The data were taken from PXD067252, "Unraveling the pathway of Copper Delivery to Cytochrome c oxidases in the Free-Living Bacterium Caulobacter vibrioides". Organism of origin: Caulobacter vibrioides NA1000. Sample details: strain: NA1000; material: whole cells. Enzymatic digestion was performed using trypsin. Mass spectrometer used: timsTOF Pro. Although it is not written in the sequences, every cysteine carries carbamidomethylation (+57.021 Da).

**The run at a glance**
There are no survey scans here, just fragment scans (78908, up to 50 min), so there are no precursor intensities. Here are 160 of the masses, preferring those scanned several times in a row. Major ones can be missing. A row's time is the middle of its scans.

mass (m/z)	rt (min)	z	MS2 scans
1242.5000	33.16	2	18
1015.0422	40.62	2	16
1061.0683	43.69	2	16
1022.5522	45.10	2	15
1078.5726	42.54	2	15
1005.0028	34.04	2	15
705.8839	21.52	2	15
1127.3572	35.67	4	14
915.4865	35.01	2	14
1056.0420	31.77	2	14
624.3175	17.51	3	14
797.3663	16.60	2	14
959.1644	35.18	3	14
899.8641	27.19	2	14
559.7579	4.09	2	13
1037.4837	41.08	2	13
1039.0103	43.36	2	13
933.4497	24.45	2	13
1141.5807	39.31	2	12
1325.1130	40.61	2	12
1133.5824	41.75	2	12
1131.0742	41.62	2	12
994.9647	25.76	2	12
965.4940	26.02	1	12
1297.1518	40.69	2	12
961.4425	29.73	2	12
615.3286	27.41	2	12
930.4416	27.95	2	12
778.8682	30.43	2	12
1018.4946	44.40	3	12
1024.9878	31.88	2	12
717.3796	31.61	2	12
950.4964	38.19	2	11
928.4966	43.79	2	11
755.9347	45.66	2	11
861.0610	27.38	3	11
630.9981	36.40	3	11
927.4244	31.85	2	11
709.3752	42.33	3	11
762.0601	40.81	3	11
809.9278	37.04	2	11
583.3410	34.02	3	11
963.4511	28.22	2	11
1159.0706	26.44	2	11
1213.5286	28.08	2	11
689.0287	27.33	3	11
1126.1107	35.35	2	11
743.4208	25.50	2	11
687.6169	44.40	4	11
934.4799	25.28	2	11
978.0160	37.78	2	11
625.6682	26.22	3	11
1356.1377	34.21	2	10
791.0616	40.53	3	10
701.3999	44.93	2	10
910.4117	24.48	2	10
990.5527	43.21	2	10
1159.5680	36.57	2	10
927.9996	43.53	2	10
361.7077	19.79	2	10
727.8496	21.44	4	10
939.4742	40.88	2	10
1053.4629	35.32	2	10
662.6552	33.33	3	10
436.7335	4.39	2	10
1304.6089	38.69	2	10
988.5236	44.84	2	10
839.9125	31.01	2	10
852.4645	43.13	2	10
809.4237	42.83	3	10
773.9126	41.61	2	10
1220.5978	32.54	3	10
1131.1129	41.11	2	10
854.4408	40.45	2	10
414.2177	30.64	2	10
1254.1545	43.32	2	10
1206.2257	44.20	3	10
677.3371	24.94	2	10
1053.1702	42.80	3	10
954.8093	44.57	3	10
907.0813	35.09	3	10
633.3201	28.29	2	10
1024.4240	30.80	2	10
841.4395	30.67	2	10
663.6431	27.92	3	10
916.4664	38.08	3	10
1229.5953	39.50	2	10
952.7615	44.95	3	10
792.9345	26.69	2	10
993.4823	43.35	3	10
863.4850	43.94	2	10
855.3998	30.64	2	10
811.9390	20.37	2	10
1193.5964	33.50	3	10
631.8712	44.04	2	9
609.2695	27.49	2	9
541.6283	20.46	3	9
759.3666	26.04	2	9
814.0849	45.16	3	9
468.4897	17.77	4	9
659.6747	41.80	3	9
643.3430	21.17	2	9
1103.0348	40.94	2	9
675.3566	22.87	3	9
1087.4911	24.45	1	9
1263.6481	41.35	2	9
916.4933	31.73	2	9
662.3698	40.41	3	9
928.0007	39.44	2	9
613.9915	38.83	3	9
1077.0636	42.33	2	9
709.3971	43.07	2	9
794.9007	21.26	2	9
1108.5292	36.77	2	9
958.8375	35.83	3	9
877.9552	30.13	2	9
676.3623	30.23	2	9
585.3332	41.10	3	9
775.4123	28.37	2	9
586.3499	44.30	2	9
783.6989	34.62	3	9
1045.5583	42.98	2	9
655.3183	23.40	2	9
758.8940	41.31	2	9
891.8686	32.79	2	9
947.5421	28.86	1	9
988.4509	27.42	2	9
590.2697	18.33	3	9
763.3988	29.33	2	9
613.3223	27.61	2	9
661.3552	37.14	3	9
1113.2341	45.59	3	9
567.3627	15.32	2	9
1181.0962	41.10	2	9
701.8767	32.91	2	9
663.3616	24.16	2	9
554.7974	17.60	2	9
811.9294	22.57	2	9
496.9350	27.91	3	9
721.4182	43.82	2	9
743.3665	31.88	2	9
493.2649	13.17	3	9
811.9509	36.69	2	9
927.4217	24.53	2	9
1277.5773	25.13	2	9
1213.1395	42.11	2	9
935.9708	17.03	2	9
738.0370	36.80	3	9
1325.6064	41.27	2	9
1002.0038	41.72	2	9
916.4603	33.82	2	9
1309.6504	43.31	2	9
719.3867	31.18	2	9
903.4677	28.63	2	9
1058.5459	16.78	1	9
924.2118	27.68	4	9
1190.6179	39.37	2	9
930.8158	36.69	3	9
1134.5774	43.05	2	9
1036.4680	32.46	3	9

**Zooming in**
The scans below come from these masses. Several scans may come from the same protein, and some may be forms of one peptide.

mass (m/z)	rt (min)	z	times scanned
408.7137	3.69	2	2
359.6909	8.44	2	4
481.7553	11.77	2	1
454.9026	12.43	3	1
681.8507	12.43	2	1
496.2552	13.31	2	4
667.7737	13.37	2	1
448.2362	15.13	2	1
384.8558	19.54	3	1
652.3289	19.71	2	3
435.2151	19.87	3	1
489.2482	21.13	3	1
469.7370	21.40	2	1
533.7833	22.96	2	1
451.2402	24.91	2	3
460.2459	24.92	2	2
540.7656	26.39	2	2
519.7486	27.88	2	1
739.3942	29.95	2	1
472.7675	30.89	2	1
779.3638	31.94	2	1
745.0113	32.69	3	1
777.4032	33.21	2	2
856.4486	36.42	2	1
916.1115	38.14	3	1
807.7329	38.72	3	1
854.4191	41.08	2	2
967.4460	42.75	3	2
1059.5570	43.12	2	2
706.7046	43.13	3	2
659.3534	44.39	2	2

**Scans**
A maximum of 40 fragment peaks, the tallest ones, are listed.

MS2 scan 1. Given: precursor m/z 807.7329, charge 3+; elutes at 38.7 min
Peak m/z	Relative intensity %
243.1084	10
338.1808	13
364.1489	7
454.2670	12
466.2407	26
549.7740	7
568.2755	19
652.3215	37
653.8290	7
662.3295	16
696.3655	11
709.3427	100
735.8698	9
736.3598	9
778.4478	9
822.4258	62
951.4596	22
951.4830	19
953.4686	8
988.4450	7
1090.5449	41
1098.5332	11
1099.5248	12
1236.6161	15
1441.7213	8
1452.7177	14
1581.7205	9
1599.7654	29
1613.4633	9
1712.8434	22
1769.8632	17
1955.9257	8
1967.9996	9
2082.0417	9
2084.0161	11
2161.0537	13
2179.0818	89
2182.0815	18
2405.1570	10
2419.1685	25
Hits:
1. AGNPDLKPQVTDSFELGWQYR - confident, 99%
Peak annotations: y5 at 709.3427; y18 at 2179.0818; y6 at 822.4258; y4 at 652.3215; b15 at 1599.7654; y3 at 466.2407; y7 at 951.4596; b16 at 1712.8434; b6 at 568.2755; b17 at 1769.8632; b13(2+) at 662.3295; b12 at 1236.6161; b14-H2O at 1452.7177; y2 at 338.1808; y18-H2O at 2161.0537; internal PDLK at 454.2670; y8 at 1098.5332; b19 at 2084.0161; b7 at 696.3655; b3 at 243.1084; b14(2+) at 735.8698; y17 at 2082.0417; b18 at 1955.9257; y8(2+) at 549.7740; internal SFE at 364.1489; b13-NH3(2+) at 653.8290

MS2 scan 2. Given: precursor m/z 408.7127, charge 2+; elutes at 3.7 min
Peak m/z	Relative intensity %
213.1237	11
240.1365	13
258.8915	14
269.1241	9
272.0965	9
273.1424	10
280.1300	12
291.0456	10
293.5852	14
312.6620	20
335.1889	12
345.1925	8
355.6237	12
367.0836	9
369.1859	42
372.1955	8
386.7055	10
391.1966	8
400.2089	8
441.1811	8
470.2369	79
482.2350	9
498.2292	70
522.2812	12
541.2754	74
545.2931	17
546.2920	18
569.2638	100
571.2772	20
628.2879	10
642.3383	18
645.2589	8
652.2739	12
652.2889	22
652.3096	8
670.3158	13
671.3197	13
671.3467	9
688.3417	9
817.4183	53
Hits:
1. RDPEATK - confident, 99%
Peak annotations: b5 at 569.2638; a4 at 470.2369; a5 at 541.2754; b4 at 498.2292; b3 at 369.1859; y5 at 545.2931; b6 at 670.3158; b6-H2O at 652.3096

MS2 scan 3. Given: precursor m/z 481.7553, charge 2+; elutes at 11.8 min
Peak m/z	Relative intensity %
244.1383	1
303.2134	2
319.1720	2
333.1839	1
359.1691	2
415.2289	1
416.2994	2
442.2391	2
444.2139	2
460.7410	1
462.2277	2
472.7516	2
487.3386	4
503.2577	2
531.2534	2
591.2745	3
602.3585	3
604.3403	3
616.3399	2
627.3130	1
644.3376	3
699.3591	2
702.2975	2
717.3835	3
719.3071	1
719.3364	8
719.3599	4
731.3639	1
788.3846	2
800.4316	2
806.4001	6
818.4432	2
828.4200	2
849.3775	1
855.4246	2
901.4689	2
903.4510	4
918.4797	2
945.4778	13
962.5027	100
Hits:
1. RSDTALSGR - fairly confident, 90%
Peak annotations: precursor at 962.5027; y8 at 806.4001; y7 at 719.3599; b6 at 644.3376; y6 at 604.3403; precursor-H2O(2+) at 472.7516; b5 at 531.2534; a6 at 616.3399; y3 at 319.1720; b8 at 788.3846; b3 at 359.1691; a5 at 503.2577; b7 at 731.3639; b2 at 244.1383; b6-NH3 at 627.3130; y4-NH3 at 415.2289

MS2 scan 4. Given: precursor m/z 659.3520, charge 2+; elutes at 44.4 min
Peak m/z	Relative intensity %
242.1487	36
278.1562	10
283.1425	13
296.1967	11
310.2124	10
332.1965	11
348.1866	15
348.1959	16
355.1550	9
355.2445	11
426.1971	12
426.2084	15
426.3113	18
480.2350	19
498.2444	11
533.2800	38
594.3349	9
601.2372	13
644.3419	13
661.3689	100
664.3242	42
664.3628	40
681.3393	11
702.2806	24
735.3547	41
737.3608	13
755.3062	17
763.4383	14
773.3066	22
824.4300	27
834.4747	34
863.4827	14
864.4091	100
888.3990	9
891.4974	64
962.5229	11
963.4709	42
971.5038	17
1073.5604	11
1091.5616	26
Hits:
1. GLALVEAMTWAR - confident, 99%
Peak annotations: y7 at 864.4091; y8 at 963.4709; y5 at 664.3242; y6 at 735.3547; y4 at 533.2800; b3 at 242.1487
Another precursor seems to contribute: EM[+15.9949]APQEAIEAGAVALFGEK [z=3] - y6 at 664.3628; b7 at 773.3066; y8 at 834.4747; y10 at 962.5229

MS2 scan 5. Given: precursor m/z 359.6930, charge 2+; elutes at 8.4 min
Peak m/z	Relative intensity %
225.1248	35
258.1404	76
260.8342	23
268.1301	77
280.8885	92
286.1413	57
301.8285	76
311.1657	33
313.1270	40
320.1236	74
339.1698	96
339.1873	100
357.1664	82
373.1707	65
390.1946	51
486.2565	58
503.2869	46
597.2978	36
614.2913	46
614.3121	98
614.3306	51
Hits: unknown

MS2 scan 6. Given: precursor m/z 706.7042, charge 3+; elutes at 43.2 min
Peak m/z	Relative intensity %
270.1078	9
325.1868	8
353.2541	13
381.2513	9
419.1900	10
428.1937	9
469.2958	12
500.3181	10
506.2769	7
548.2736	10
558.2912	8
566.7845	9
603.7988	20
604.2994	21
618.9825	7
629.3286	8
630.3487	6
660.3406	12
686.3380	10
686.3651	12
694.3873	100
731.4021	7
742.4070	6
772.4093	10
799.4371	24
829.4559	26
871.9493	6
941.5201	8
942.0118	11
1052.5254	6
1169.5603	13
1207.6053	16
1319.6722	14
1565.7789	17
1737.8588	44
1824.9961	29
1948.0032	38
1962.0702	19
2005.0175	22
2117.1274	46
Hits:
1. LGPIFEAAIGPDGWPEHLAK - fairly confident, 90%
Peak annotations: y6 at 694.3873; y16 at 1737.8588; y18 at 1948.0032; b8 at 799.4371; y19 at 2005.0175; y11(2+) isotope at 604.2994; y11(2+) at 603.7988; y12 at 1319.6722; a4 at 353.2541; y12(2+) at 660.3406; internal FEAA at 419.1900; b4 at 381.2513; internal GPD at 270.1078; internal PIFEA at 558.2912; internal PIFEAA at 629.3286; y9 at 1052.5254

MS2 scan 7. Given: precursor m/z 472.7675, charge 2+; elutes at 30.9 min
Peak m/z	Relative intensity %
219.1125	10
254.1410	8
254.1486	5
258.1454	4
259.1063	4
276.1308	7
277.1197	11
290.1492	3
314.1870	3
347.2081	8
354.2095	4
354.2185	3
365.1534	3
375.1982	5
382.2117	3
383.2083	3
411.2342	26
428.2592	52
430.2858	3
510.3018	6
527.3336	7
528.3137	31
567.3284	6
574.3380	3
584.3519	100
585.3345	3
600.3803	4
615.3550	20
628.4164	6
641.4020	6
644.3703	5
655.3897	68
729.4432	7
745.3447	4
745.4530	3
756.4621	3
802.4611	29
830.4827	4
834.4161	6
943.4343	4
Hits:
1. AAFAGVPGVR - confident, 99%
Peak annotations: y6 at 584.3519; y7 at 655.3897; y4 at 428.2592; y8 at 802.4611; y4-NH3 at 411.2342; internal AF at 219.1125; y5 at 527.3336; y6-NH3 at 567.3284; y5-NH3 at 510.3018; internal GVP at 254.1486; b3 at 290.1492; y3-NH3 at 314.1870

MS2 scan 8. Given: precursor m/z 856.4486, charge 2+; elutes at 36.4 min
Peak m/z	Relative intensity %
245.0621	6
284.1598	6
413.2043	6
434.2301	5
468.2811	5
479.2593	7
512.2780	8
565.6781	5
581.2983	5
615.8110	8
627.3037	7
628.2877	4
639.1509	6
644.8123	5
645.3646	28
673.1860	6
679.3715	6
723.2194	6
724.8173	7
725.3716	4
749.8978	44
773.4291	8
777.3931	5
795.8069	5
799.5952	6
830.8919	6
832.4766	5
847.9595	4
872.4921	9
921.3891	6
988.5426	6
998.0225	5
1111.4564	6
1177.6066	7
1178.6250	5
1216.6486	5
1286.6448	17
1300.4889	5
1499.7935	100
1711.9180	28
Hits:
1. NVPSVEVDVQGNVSLR - fairly confident, 90%
Peak annotations: y14(2+) at 749.8978; y6 at 645.3646; y8 at 872.4921; y7 at 773.4291; b5-H2O at 479.2593; internal PSVE at 413.2043; internal VPS at 284.1598; b7 at 725.3716

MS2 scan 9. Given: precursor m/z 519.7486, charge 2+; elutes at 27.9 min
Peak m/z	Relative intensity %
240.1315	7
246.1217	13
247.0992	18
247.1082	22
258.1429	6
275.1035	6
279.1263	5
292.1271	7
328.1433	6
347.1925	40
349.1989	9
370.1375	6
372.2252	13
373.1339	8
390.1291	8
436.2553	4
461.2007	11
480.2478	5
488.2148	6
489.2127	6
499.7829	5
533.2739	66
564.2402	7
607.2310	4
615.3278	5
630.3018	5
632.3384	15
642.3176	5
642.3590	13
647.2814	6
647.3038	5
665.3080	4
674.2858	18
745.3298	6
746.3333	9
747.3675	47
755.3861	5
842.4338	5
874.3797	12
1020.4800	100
Hits:
1. QYDVWAEK - confident, 99%
Peak annotations: y4 at 533.2739; y6 at 747.3675; y3 at 347.1925; b5-H2O at 674.2858; y5 at 632.3384; b7-H2O at 874.3797; b3-NH3 at 390.1291; b2 at 292.1271; b6-H2O at 745.3298; b2-NH3 at 275.1035; y2-H2O at 258.1429; b4-H2O at 488.2148

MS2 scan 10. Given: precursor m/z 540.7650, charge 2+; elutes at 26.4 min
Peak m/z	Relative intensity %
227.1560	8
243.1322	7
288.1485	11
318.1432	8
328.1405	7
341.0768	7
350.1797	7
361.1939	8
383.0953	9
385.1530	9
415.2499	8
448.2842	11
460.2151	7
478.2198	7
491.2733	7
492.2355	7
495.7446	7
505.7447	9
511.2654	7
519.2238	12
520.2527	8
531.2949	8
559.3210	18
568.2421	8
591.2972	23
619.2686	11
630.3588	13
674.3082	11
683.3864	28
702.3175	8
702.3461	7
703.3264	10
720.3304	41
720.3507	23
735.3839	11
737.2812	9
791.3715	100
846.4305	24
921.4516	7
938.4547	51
Hits:
1. AAFAEIESDK - confident, 99%
Peak annotations: y7 at 791.3715; y8 at 938.4547; y6 at 720.3507; y5 at 591.2972; y6-NH3 at 703.3264; y6-H2O at 702.3175; b4 at 361.1939; y4 at 478.2198; y4-H2O at 460.2151

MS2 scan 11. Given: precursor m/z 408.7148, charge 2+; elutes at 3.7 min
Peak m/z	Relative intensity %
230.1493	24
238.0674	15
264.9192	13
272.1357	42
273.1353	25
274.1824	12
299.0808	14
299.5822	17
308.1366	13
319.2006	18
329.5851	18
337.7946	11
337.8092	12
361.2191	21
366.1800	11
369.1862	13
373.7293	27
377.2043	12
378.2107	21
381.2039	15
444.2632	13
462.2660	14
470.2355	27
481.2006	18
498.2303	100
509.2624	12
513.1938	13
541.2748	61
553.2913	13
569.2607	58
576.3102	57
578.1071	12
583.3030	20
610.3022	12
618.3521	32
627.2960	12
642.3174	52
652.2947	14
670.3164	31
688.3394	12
The same precursor as scan 2 and at about the same time. Recurring here: that scan's b3, b4, b5 and b6.
Hits:
1. RDPEATK - fairly confident, 95%
Peak annotations: b4 at 498.2303; a5 at 541.2748; b5 at 569.2607; y6-H2O at 642.3174; b2 at 272.1357; b6 at 670.3164; a4 at 470.2355; y2-H2O at 230.1493; b4-NH3 at 481.2006; y3 at 319.2006; b6-H2O at 652.2947; b3 at 369.1862

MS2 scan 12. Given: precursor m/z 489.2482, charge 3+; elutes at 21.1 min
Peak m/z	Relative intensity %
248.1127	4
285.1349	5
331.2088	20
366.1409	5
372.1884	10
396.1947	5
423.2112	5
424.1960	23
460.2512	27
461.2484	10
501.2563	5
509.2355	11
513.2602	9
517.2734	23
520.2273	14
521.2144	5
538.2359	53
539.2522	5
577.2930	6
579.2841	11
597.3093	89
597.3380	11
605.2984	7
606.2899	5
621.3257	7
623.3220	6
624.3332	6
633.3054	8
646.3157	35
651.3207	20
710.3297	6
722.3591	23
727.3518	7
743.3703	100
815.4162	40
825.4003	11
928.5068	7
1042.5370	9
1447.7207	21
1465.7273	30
Hits:
1. HSAQNIAFHEVGR - confident, 99%
Peak annotations: y5 at 597.3093; b5 at 538.2359; y7 at 815.4162; b12(2+) at 646.3157; precursor at 1465.7273; y4 at 460.2512; b7 at 722.3591; b4 at 424.1960; b6 at 651.3207; y3 at 331.2088; b5-H2O at 520.2273; y9 at 1042.5370; y9-NH3(2+) at 513.2602; b6-H2O at 633.3054; y11(2+) at 621.3257; y6-NH3 at 727.3518; y8 at 928.5068; a6 at 623.3220; y10-NH3(2+) at 577.2930; b5-NH3 at 521.2144; internal FH at 285.1349

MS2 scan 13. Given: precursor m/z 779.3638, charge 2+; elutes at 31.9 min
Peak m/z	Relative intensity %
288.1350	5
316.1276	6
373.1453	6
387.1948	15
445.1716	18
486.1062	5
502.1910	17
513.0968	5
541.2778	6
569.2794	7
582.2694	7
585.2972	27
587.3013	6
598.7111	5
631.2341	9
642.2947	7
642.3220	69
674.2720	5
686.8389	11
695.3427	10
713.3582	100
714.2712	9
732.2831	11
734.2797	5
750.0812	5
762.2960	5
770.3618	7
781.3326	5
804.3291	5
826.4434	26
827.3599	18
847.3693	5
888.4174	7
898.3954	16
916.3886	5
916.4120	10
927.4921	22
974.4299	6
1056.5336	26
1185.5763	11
Hits:
1. GEWEETIAGPTPDR - confident, 99%
Peak annotations: y7 at 713.3582; y6 at 642.3220; y5 at 585.2972; y8 at 826.4434; y10 at 1056.5336; y9 at 927.4921; b7-H2O at 827.3599; internal EWE at 445.1716; b4 at 502.1910; b8-H2O at 898.3954; y3 at 387.1948; y11 at 1185.5763; b6 at 732.2831; b8 at 916.4120; y7-H2O at 695.3427; b6-H2O at 714.2712; b5 at 631.2341; precursor-H2O(2+) at 770.3618; b3 at 373.1453; internal EW at 316.1276; internal EW-CO at 288.1350

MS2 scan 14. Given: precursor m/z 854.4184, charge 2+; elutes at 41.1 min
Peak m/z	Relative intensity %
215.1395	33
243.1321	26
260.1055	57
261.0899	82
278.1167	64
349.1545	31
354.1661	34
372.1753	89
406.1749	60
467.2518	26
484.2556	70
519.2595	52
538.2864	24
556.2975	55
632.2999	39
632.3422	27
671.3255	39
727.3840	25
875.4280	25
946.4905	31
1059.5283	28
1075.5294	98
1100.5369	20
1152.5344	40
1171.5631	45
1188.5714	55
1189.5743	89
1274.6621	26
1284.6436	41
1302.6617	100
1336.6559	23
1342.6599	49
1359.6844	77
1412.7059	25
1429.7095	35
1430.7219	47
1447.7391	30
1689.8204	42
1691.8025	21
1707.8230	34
Hits: unidentified

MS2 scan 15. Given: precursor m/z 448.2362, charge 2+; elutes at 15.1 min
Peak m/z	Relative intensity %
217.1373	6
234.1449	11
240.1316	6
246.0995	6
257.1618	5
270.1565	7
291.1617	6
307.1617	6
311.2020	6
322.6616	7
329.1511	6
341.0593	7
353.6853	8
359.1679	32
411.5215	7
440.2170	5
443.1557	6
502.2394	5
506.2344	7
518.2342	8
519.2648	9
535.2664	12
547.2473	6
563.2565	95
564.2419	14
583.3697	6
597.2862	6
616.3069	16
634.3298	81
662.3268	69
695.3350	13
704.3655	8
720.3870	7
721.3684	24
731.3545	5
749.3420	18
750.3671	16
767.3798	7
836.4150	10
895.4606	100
Hits:
1. RSDFGVSK - fairly confident, 95%
Peak annotations: precursor at 895.4606; b5 at 563.2565; a6 at 634.3298; b6 at 662.3268; b3 at 359.1679; a5 at 535.2664; y2 at 234.1449; b6-H2O(2+) at 322.6616; b4 at 506.2344; b7-H2O at 731.3545

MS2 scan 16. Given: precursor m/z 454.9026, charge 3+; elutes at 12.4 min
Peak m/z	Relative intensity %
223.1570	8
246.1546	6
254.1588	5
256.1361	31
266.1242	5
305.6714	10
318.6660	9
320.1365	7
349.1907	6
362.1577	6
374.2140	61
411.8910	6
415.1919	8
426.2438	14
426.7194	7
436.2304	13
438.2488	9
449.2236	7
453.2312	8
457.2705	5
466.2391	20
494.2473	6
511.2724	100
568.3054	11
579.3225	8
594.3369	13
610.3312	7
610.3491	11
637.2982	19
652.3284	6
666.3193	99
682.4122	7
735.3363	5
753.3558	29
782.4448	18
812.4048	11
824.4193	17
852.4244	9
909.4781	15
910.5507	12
Hits:
1. ERPAPDSVHQAR - confident, 99%
Peak annotations: y4 at 511.2724; b6 at 666.3193; y3 at 374.2140; y4(2+) at 256.1361; b7 at 753.3558; b4-H2O at 436.2304; y5 at 610.3491; y7 at 812.4048; y5(2+) at 305.6714; b8 at 852.4244; precursor-NH3(3+) at 449.2236; b8(2+) at 426.7194; y2 at 246.1546; y4-NH3 at 494.2473; y6(2+) at 349.1907; internal RP at 254.1588; b7-H2O at 735.3363; internal HQ at 266.1242

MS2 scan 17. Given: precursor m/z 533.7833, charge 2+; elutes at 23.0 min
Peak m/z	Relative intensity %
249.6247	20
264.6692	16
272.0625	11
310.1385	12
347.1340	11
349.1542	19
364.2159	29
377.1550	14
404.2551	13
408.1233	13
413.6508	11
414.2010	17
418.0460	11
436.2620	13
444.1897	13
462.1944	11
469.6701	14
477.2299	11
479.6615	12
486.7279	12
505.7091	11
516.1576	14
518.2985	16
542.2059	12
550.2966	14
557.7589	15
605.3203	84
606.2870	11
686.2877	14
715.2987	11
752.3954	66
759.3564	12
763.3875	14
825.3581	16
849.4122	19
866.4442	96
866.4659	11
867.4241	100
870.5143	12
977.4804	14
Hits:
1. TVNFSNSAVK - confident, 99%
Peak annotations: y8 at 866.4442; y6 at 605.3203; y7 at 752.3954; internal NFS at 349.1542; y8-NH3 at 849.4122; y5 at 518.2985; y4 at 404.2551

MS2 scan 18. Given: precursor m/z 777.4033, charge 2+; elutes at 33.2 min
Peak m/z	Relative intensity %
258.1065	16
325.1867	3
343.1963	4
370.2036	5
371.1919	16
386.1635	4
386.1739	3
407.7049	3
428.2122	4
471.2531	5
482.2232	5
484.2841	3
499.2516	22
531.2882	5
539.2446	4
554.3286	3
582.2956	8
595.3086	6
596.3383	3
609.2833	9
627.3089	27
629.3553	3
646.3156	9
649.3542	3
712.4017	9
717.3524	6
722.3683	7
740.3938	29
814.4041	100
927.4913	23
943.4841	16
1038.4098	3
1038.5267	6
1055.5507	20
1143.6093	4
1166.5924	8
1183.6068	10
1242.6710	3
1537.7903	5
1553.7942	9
Hits:
1. ADALQQLPADQIDR - confident, 99%
Peak annotations: y7 at 814.4041; b7 at 740.3938; b6 at 627.3089; y8 at 927.4913; b5 at 499.2516; y9 at 1055.5507; b4 at 371.1919; b3 at 258.1065; y10 at 1183.6068; precursor at 1553.7942; a7 at 712.4017; y5 at 646.3156; y9-NH3 at 1038.5267; y6 at 717.3524; a5 at 471.2531; b5-NH3 at 482.2232; y4 at 531.2882; internal DALQ at 428.2122; a4 at 343.1963; y7(2+) at 407.7049

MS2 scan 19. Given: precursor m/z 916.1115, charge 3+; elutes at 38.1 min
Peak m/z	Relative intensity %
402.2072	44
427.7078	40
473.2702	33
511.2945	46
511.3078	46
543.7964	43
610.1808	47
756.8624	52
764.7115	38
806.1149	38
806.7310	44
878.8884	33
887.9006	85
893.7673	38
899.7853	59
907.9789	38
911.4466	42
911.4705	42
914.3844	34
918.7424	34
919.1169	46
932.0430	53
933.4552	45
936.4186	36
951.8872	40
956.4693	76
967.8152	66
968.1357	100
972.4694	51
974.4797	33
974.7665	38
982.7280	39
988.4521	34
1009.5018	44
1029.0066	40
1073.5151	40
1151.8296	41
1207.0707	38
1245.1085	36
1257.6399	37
Hits:
1. HFIICSNVIGGCMGSTGPASINPATGK - tentative, 60%
2. something unlisted - tentative, 40%
Peak annotations: b17-NH3(2+) at 887.9006; b4 at 511.3078; b7-H2O(2+) at 427.7078; y14 at 1257.6399; b18-NH3(2+) at 936.4186; y5 at 473.2702

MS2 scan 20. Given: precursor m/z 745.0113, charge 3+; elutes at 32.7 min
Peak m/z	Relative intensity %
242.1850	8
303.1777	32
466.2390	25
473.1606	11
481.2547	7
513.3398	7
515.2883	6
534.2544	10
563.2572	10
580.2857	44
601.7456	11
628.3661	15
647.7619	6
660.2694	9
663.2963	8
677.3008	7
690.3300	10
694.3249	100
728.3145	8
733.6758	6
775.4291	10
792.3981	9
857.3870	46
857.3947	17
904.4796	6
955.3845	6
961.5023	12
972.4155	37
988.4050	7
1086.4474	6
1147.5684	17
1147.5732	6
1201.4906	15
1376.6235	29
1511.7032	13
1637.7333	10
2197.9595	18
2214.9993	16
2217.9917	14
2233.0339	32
Hits:
1. LKTGLDFEGADNDYNNYGAR - confident, 99%
Peak annotations: y6 at 694.3249; y7 at 857.3870; y5 at 580.2857; y8 at 972.4155; y3 at 303.1777; b13 at 1376.6235; y4 at 466.2390; b11 at 1147.5684; b6 at 628.3661; y10 at 1201.4906; b9 at 961.5023; y5-NH3 at 563.2572; b7 at 775.4291; b2 at 242.1850; b5 at 513.3398; y6-NH3 at 677.3008; b9(2+) at 481.2547; y8-NH3 at 955.3845; b8 at 904.4796; y9 at 1086.4474

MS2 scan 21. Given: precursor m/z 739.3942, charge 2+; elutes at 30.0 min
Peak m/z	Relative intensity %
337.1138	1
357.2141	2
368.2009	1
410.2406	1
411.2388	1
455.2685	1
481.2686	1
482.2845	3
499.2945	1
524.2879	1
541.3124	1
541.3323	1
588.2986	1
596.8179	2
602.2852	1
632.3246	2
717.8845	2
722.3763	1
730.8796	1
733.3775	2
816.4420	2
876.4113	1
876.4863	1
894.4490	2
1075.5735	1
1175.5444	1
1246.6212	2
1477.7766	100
Hits:
1. TIAAAAYAADRLDR - fairly confident, 90%
Peak annotations: y12-NH3 at 1246.6212; b8 at 733.3775; b4 at 357.2141; y7 at 816.4420; y12(2+) at 632.3246; y11(2+) at 596.8179; b5-H2O at 410.2406; y4-H2O at 541.3124; b6 at 499.2945; y11-NH3(2+) at 588.2986; b11 at 1075.5735; b6-H2O at 481.2686; precursor-NH3(2+) at 730.8796

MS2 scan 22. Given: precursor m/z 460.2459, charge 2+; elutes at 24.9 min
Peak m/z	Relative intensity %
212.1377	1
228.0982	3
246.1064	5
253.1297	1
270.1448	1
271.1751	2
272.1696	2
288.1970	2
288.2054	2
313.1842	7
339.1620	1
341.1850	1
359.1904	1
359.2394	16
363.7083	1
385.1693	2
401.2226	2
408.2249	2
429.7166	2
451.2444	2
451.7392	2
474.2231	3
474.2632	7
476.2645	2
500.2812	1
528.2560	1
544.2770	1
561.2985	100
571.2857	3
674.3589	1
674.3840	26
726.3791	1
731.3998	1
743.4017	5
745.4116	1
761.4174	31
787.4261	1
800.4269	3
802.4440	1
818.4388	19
Hits:
1. TGSISDALR - confident, 99%
Peak annotations: y5 at 561.2985; y7 at 761.4174; y6 at 674.3840; y8 at 818.4388; y3 at 359.2394; y4 at 474.2632; y7-H2O at 743.4017; b3 at 246.1064; b3-H2O at 228.0982; y8-H2O at 800.4269; y2 at 288.2054; precursor-NH3(2+) at 451.7392; precursor-H2O(2+) at 451.2444; y2-NH3 at 271.1751; b4 at 359.1904; y5-NH3 at 544.2770; b4-H2O at 341.1850

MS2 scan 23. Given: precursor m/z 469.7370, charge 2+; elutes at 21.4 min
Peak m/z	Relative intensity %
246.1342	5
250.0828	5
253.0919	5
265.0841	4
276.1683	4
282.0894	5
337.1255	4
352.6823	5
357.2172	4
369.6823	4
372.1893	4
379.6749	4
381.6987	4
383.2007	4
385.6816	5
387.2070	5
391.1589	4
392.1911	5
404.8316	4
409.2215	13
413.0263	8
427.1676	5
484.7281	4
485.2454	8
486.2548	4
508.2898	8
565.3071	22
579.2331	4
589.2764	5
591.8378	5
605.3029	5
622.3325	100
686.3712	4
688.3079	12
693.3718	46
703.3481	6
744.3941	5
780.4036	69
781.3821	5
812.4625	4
Hits:
1. SASAGGVFSR - confident, 99%
Peak annotations: y6 at 622.3325; y8 at 780.4036; y7 at 693.3718; y5 at 565.3071; y3 at 409.2215; y4 at 508.2898; y3-NH3 at 392.1911; y6-NH3 at 605.3029; y8-H2O(2+) at 381.6987

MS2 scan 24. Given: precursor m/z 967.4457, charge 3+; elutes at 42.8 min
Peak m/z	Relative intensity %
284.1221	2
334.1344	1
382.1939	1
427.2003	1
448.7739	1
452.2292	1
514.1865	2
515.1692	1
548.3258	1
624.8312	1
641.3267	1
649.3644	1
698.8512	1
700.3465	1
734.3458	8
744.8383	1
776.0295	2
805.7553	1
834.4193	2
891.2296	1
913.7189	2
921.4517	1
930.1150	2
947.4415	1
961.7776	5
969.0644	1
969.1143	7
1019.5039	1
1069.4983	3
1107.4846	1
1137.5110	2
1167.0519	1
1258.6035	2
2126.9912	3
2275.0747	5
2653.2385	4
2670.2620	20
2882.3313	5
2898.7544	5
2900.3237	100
Hits:
1. DDPGELFACLDRDDVLTPHPGEFER - fairly confident, 90%
Peak annotations: precursor at 2900.3237; y23 at 2670.2620; y6 at 734.3458; precursor-NH3(3+) at 961.7776; y23-NH3 at 2653.2385; y9 at 1069.4983; y18 at 2126.9912; internal PGE at 284.1221; y14(2+) at 834.4193; b5 at 514.1865; y21(2+) at 1258.6035; y12(2+) at 698.8512; y7-H2O(2+) at 427.2003; y11(2+) at 641.3267

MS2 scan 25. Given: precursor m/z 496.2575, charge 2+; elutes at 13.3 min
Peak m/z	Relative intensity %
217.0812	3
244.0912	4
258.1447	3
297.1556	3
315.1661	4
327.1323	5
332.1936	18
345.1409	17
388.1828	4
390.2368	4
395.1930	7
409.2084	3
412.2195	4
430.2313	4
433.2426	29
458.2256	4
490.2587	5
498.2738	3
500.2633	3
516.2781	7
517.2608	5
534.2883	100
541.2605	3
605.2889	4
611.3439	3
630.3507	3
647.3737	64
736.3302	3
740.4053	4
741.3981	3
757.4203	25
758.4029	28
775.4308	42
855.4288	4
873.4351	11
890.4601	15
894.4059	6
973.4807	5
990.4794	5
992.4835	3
Hits:
1. TDQITTGQK - confident, 99%
Peak annotations: y5 at 534.2883; y6 at 647.3737; y7 at 775.4308; y4 at 433.2426; y7-NH3 at 758.4029; y7-H2O at 757.4203; y3 at 332.1936; b3 at 345.1409; y8 at 890.4601; y8-NH3 at 873.4351; y5-H2O at 516.2781; y5-NH3 at 517.2608; b3-H2O at 327.1323; y3-NH3 at 315.1661; b4 at 458.2256; a4 at 430.2313; internal DQ at 244.0912; internal TTGQ at 388.1828; y6-NH3 at 630.3507; b5-H2O at 541.2605; y2-NH3 at 258.1447; b2 at 217.0812

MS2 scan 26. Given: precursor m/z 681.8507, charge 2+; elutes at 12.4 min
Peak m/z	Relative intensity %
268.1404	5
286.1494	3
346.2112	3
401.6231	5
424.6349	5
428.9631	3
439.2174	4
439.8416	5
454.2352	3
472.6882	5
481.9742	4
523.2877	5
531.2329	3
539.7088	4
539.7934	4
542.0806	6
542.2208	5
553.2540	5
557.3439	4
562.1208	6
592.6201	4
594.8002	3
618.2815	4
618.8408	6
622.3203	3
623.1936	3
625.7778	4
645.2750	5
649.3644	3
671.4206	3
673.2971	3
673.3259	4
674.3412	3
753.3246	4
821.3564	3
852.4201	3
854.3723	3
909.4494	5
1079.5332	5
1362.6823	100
Hits:
1. ERPAPDSVHQAR - fairly confident, 90%
Peak annotations: precursor at 1362.6823; b2-H2O at 268.1404; y8 at 909.4494; precursor-NH3(2+) at 673.3259; b11(2+) at 594.8002; b2 at 286.1494; b8 at 852.4201; b4 at 454.2352

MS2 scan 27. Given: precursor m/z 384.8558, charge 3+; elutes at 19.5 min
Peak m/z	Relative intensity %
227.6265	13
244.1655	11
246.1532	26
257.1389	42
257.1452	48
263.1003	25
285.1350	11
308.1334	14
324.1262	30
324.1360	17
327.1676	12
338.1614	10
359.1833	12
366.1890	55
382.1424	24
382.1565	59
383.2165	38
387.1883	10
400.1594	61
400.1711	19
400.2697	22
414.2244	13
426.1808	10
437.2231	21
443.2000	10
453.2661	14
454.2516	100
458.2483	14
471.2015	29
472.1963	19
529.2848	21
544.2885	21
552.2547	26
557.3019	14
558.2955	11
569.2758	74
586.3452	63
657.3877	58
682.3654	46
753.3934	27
Hits:
1. HFDALDAHAR - confident, 99%
Peak annotations: y4 at 454.2516; y5 at 569.2758; b3 at 400.1594; b3-H2O at 382.1565; y3-NH3 at 366.1890; y6 at 682.3654; a2 at 257.1389; y3 at 383.2165; b4 at 471.2015; y7 at 753.3934; y2 at 246.1532; y5-NH3 at 552.2547; internal FD at 263.1003; y4-NH3 at 437.2231; y4(2+) at 227.6265; b2 at 285.1350; a4 at 443.2000

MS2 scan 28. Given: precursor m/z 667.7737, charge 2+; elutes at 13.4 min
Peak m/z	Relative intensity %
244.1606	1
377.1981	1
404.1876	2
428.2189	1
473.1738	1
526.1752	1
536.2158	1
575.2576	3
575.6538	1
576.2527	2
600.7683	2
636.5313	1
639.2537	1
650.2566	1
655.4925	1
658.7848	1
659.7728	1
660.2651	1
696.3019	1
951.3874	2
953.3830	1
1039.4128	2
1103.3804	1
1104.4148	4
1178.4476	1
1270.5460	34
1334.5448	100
Hits:
1. YRGM[+15.9949]DYEGDGR - fairly confident, 90%
Peak annotations: precursor at 1334.5448; b5-CH4SO at 575.2576; y4 at 404.1876; b9-CH4SO at 1039.4128; b5 at 639.2537; y6 at 696.3019; b3 at 377.1981

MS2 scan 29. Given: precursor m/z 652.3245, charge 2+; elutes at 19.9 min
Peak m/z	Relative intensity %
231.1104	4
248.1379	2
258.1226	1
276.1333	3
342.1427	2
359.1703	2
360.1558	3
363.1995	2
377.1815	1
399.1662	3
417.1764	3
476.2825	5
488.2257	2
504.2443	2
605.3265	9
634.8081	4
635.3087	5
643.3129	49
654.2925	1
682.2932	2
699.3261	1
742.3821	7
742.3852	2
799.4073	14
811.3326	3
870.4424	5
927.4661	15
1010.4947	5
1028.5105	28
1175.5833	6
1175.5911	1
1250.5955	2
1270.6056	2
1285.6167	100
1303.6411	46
Hits:
1. QFTGAGHELTSR - confident, 99%
Peak annotations: precursor-H2O(2+) at 643.3129; precursor at 1303.6411; y10 at 1028.5105; y9 at 927.4661; y7 at 799.4073; y5 at 605.3265; y11 at 1175.5833; y4 at 476.2825; y8 at 870.4424; y10-H2O at 1010.4947; b3-NH3 at 360.1558; b4-NH3 at 417.1764; b2 at 276.1333; b8-NH3 at 811.3326; y6 at 742.3852; a2 at 248.1379; b3-H2O at 359.1703; b7-NH3 at 682.2932; y3 at 363.1995; b3 at 377.1815; b7 at 699.3261; b2-H2O at 258.1226

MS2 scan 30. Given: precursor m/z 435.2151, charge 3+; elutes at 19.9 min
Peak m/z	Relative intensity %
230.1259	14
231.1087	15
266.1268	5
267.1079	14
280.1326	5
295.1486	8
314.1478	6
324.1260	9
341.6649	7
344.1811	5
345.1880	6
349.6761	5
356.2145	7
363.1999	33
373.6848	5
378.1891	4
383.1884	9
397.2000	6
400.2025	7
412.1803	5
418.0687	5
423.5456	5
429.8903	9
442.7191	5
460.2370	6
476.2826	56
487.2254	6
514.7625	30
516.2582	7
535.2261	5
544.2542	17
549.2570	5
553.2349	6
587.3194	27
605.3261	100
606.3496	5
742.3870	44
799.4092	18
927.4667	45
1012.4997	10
The same neutral mass as scan 29, in a different charge state and at about the same time. Recurring here: scan 29's y3, y4, y5, y6, y7 and y9.
Hits:
1. QFTGAGHELTSR - fairly confident, 90%
Peak annotations: y5 at 605.3261; y4 at 476.2826; y9 at 927.4667; y6 at 742.3870; y3 at 363.1999; y10(2+) at 514.7625; y5-H2O at 587.3194; y7 at 799.4092; b6-H2O at 544.2542; internal HE at 267.1079; y7(2+) at 400.2025; b5-H2O at 487.2254; y3-H2O at 345.1880; internal AGH at 266.1268; internal ELT at 344.1811

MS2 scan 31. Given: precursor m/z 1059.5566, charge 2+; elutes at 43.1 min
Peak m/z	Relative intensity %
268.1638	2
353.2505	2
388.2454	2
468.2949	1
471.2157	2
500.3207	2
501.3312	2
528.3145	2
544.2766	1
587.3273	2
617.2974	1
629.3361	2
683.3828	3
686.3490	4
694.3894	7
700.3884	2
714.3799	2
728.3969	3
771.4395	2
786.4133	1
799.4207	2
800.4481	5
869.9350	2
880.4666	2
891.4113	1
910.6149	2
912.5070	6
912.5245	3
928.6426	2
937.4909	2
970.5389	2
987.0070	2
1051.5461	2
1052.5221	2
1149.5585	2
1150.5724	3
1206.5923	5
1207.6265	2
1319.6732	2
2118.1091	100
Same neutral mass as scan 6, at another charge and at about the same time. Shared peaks include that scan's b8, y6, y9 and y12.
Hits:
1. LGPIFEAAIGPDGWPEHLAK - confident, 99%
Peak annotations: precursor at 2118.1091; y6 at 694.3894; y11 at 1206.5923; b9 at 912.5245; b7 at 728.3969; y10 at 1149.5585; b3 at 268.1638; y8 at 937.4909; y7 at 880.4666; b5 at 528.3145; a5 at 500.3207; a8 at 771.4395; y9 at 1052.5221; b8 at 799.4207; y12 at 1319.6732; y4 at 468.2949

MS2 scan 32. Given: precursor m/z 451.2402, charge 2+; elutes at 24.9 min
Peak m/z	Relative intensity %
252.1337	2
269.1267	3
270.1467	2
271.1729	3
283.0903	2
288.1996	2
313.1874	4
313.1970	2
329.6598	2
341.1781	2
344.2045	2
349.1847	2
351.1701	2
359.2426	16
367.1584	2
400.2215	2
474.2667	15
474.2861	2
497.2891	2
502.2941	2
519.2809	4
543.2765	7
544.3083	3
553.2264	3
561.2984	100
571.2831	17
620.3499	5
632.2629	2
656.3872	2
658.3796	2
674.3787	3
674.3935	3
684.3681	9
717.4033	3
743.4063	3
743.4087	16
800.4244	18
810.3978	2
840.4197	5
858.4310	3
Relative to scan 22, the neutral mass is about 18.01 Da lighter. Recurring here: that scan's y2, y3, y4, y5 and y6. Moved by the same mass: scan 22's b4 to 341.1781, y7 to 743.4063, y8 to 800.4244.
Hits:
1. TGS[-18.0106]ISDALR - fairly confident, 85%
2. something unlisted - doubtful, 15%
Peak annotations: y5 at 561.2984; y8 at 800.4244; y3 at 359.2426; y4 at 474.2667; a4 at 313.1874; y6 at 674.3787; y7 at 743.4063; y2-NH3 at 271.1729; internal S[-18.0106]IS at 270.1467; y2 at 288.1996; b4 at 341.1781; internal S[-18.0106]IS-H2O at 252.1337

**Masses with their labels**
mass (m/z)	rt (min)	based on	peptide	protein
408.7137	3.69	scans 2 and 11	RDPEATK	Uncharacterized protein (A0A0H3C3T1)
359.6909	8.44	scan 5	not assigned	-
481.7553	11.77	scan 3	RSDTALSGR	TonB-dependent receptor (A0A0H3C6P3)
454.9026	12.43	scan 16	ERPAPDSVHQAR	Triphosphate tunnel metalloenzyme family protein (A0A0H3CDM4)
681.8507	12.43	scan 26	ERPAPDSVHQAR	Triphosphate tunnel metalloenzyme family protein (A0A0H3CDM4)
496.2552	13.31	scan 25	TDQITTGQK	TonB-dependent receptor (A0A0H3C6P3)
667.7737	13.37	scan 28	YRGM[+15.9949]DYEGDGR	TonB-dependent receptor (A0A0H3C6P3)
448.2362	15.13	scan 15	RSDFGVSK	YceI-family periplasmic protein (A0A0H3CBR8)
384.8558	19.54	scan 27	HFDALDAHAR	Triphosphate tunnel metalloenzyme family protein (A0A0H3CDM4)
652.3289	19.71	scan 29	QFTGAGHELTSR	TonB-dependent receptor (A0A0H3C6P3)
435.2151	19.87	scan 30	QFTGAGHELTSR	TonB-dependent receptor (A0A0H3C6P3)
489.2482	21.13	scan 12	HSAQNIAFHEVGR	metXA
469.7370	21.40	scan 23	SASAGGVFSR	Triphosphate tunnel metalloenzyme family protein (A0A0H3CDM4)
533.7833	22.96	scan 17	TVNFSNSAVK	pepA
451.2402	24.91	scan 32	TGS[-18.0106]ISDALR	TonB-dependent receptor (A0A0H3C6P3)
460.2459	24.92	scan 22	TGSISDALR	TonB-dependent receptor (A0A0H3C6P3)
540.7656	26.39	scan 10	AAFAEIESDK	metXA
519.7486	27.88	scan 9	QYDVWAEK	Uncharacterized protein (A0A0H3C3T1)
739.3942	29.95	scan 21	TIAAAAYAADRLDR	Triphosphate tunnel metalloenzyme family protein (A0A0H3CDM4)
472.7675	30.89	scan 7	AAFAGVPGVR	pepA
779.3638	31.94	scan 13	GEWEETIAGPTPDR	Triphosphate tunnel metalloenzyme family protein (A0A0H3CDM4)
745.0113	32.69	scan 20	LKTGLDFEGADNDYNNYGAR	TonB-dependent receptor (A0A0H3C6P3)
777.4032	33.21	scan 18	ADALQQLPADQIDR	TonB-dependent receptor (A0A0H3C6P3)
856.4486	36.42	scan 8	NVPSVEVDVQGNVSLR	TonB-dependent receptor (A0A0H3C6P3)
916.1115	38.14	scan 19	HFIICSNVIGGCMGSTGPASINPATGK (uncertain)	metXA, if the peptide is right
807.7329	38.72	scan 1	AGNPDLKPQVTDSFELGWQYR	TonB-dependent receptor (A0A0H3C6P3)
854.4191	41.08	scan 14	not assigned	-
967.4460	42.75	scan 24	DDPGELFACLDRDDVLTPHPGEFER	nnrE
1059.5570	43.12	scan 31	LGPIFEAAIGPDGWPEHLAK	Truncated hemoglobin (A0A0H3CE28)
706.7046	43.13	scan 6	LGPIFEAAIGPDGWPEHLAK	Truncated hemoglobin (A0A0H3CE28)
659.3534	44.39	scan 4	GLALVEAMTWAR	pepA

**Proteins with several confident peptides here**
- Scans 1, 3, 8, 18, 20, 22, 25, 28, 29, 30 and 32: 9 peptides of TonB-dependent receptor (CCNA_00858, A0A0H3C6P3). These scans cover residues 82-106, 129-142, 270-280, 318-329, 383-402, 454-462, 516-536 and 618-626 of its 737 residues.
- Scans 2, 9 and 11: 2 peptides of Uncharacterized protein (CCNA_00111, A0A0H3C3T1). These scans cover residues 187-194 and 205-211 of its 248 residues.
- Scans 4, 7 and 17: 3 peptides of Probable cytosol aminopeptidase (pepA, A0A0H3C759). These scans cover residues 45-54, 202-213 and 234-243 of its 537 residues.
- Scans 10 and 12: 2 peptides of Homoserine O-acetyltransferase (metXA, B8GZZ0). These scans cover residues 184-196 and 343-352 of its 382 residues. Scan 19 may belong here too.
- Scans 13, 16, 21, 23, 26 and 27: 5 peptides of Triphosphate tunnel metalloenzyme family protein (CCNA_03637, A0A0H3CDM4). These scans cover residues 84-107, 252-263, 377-390 and 401-410 of its 509 residues.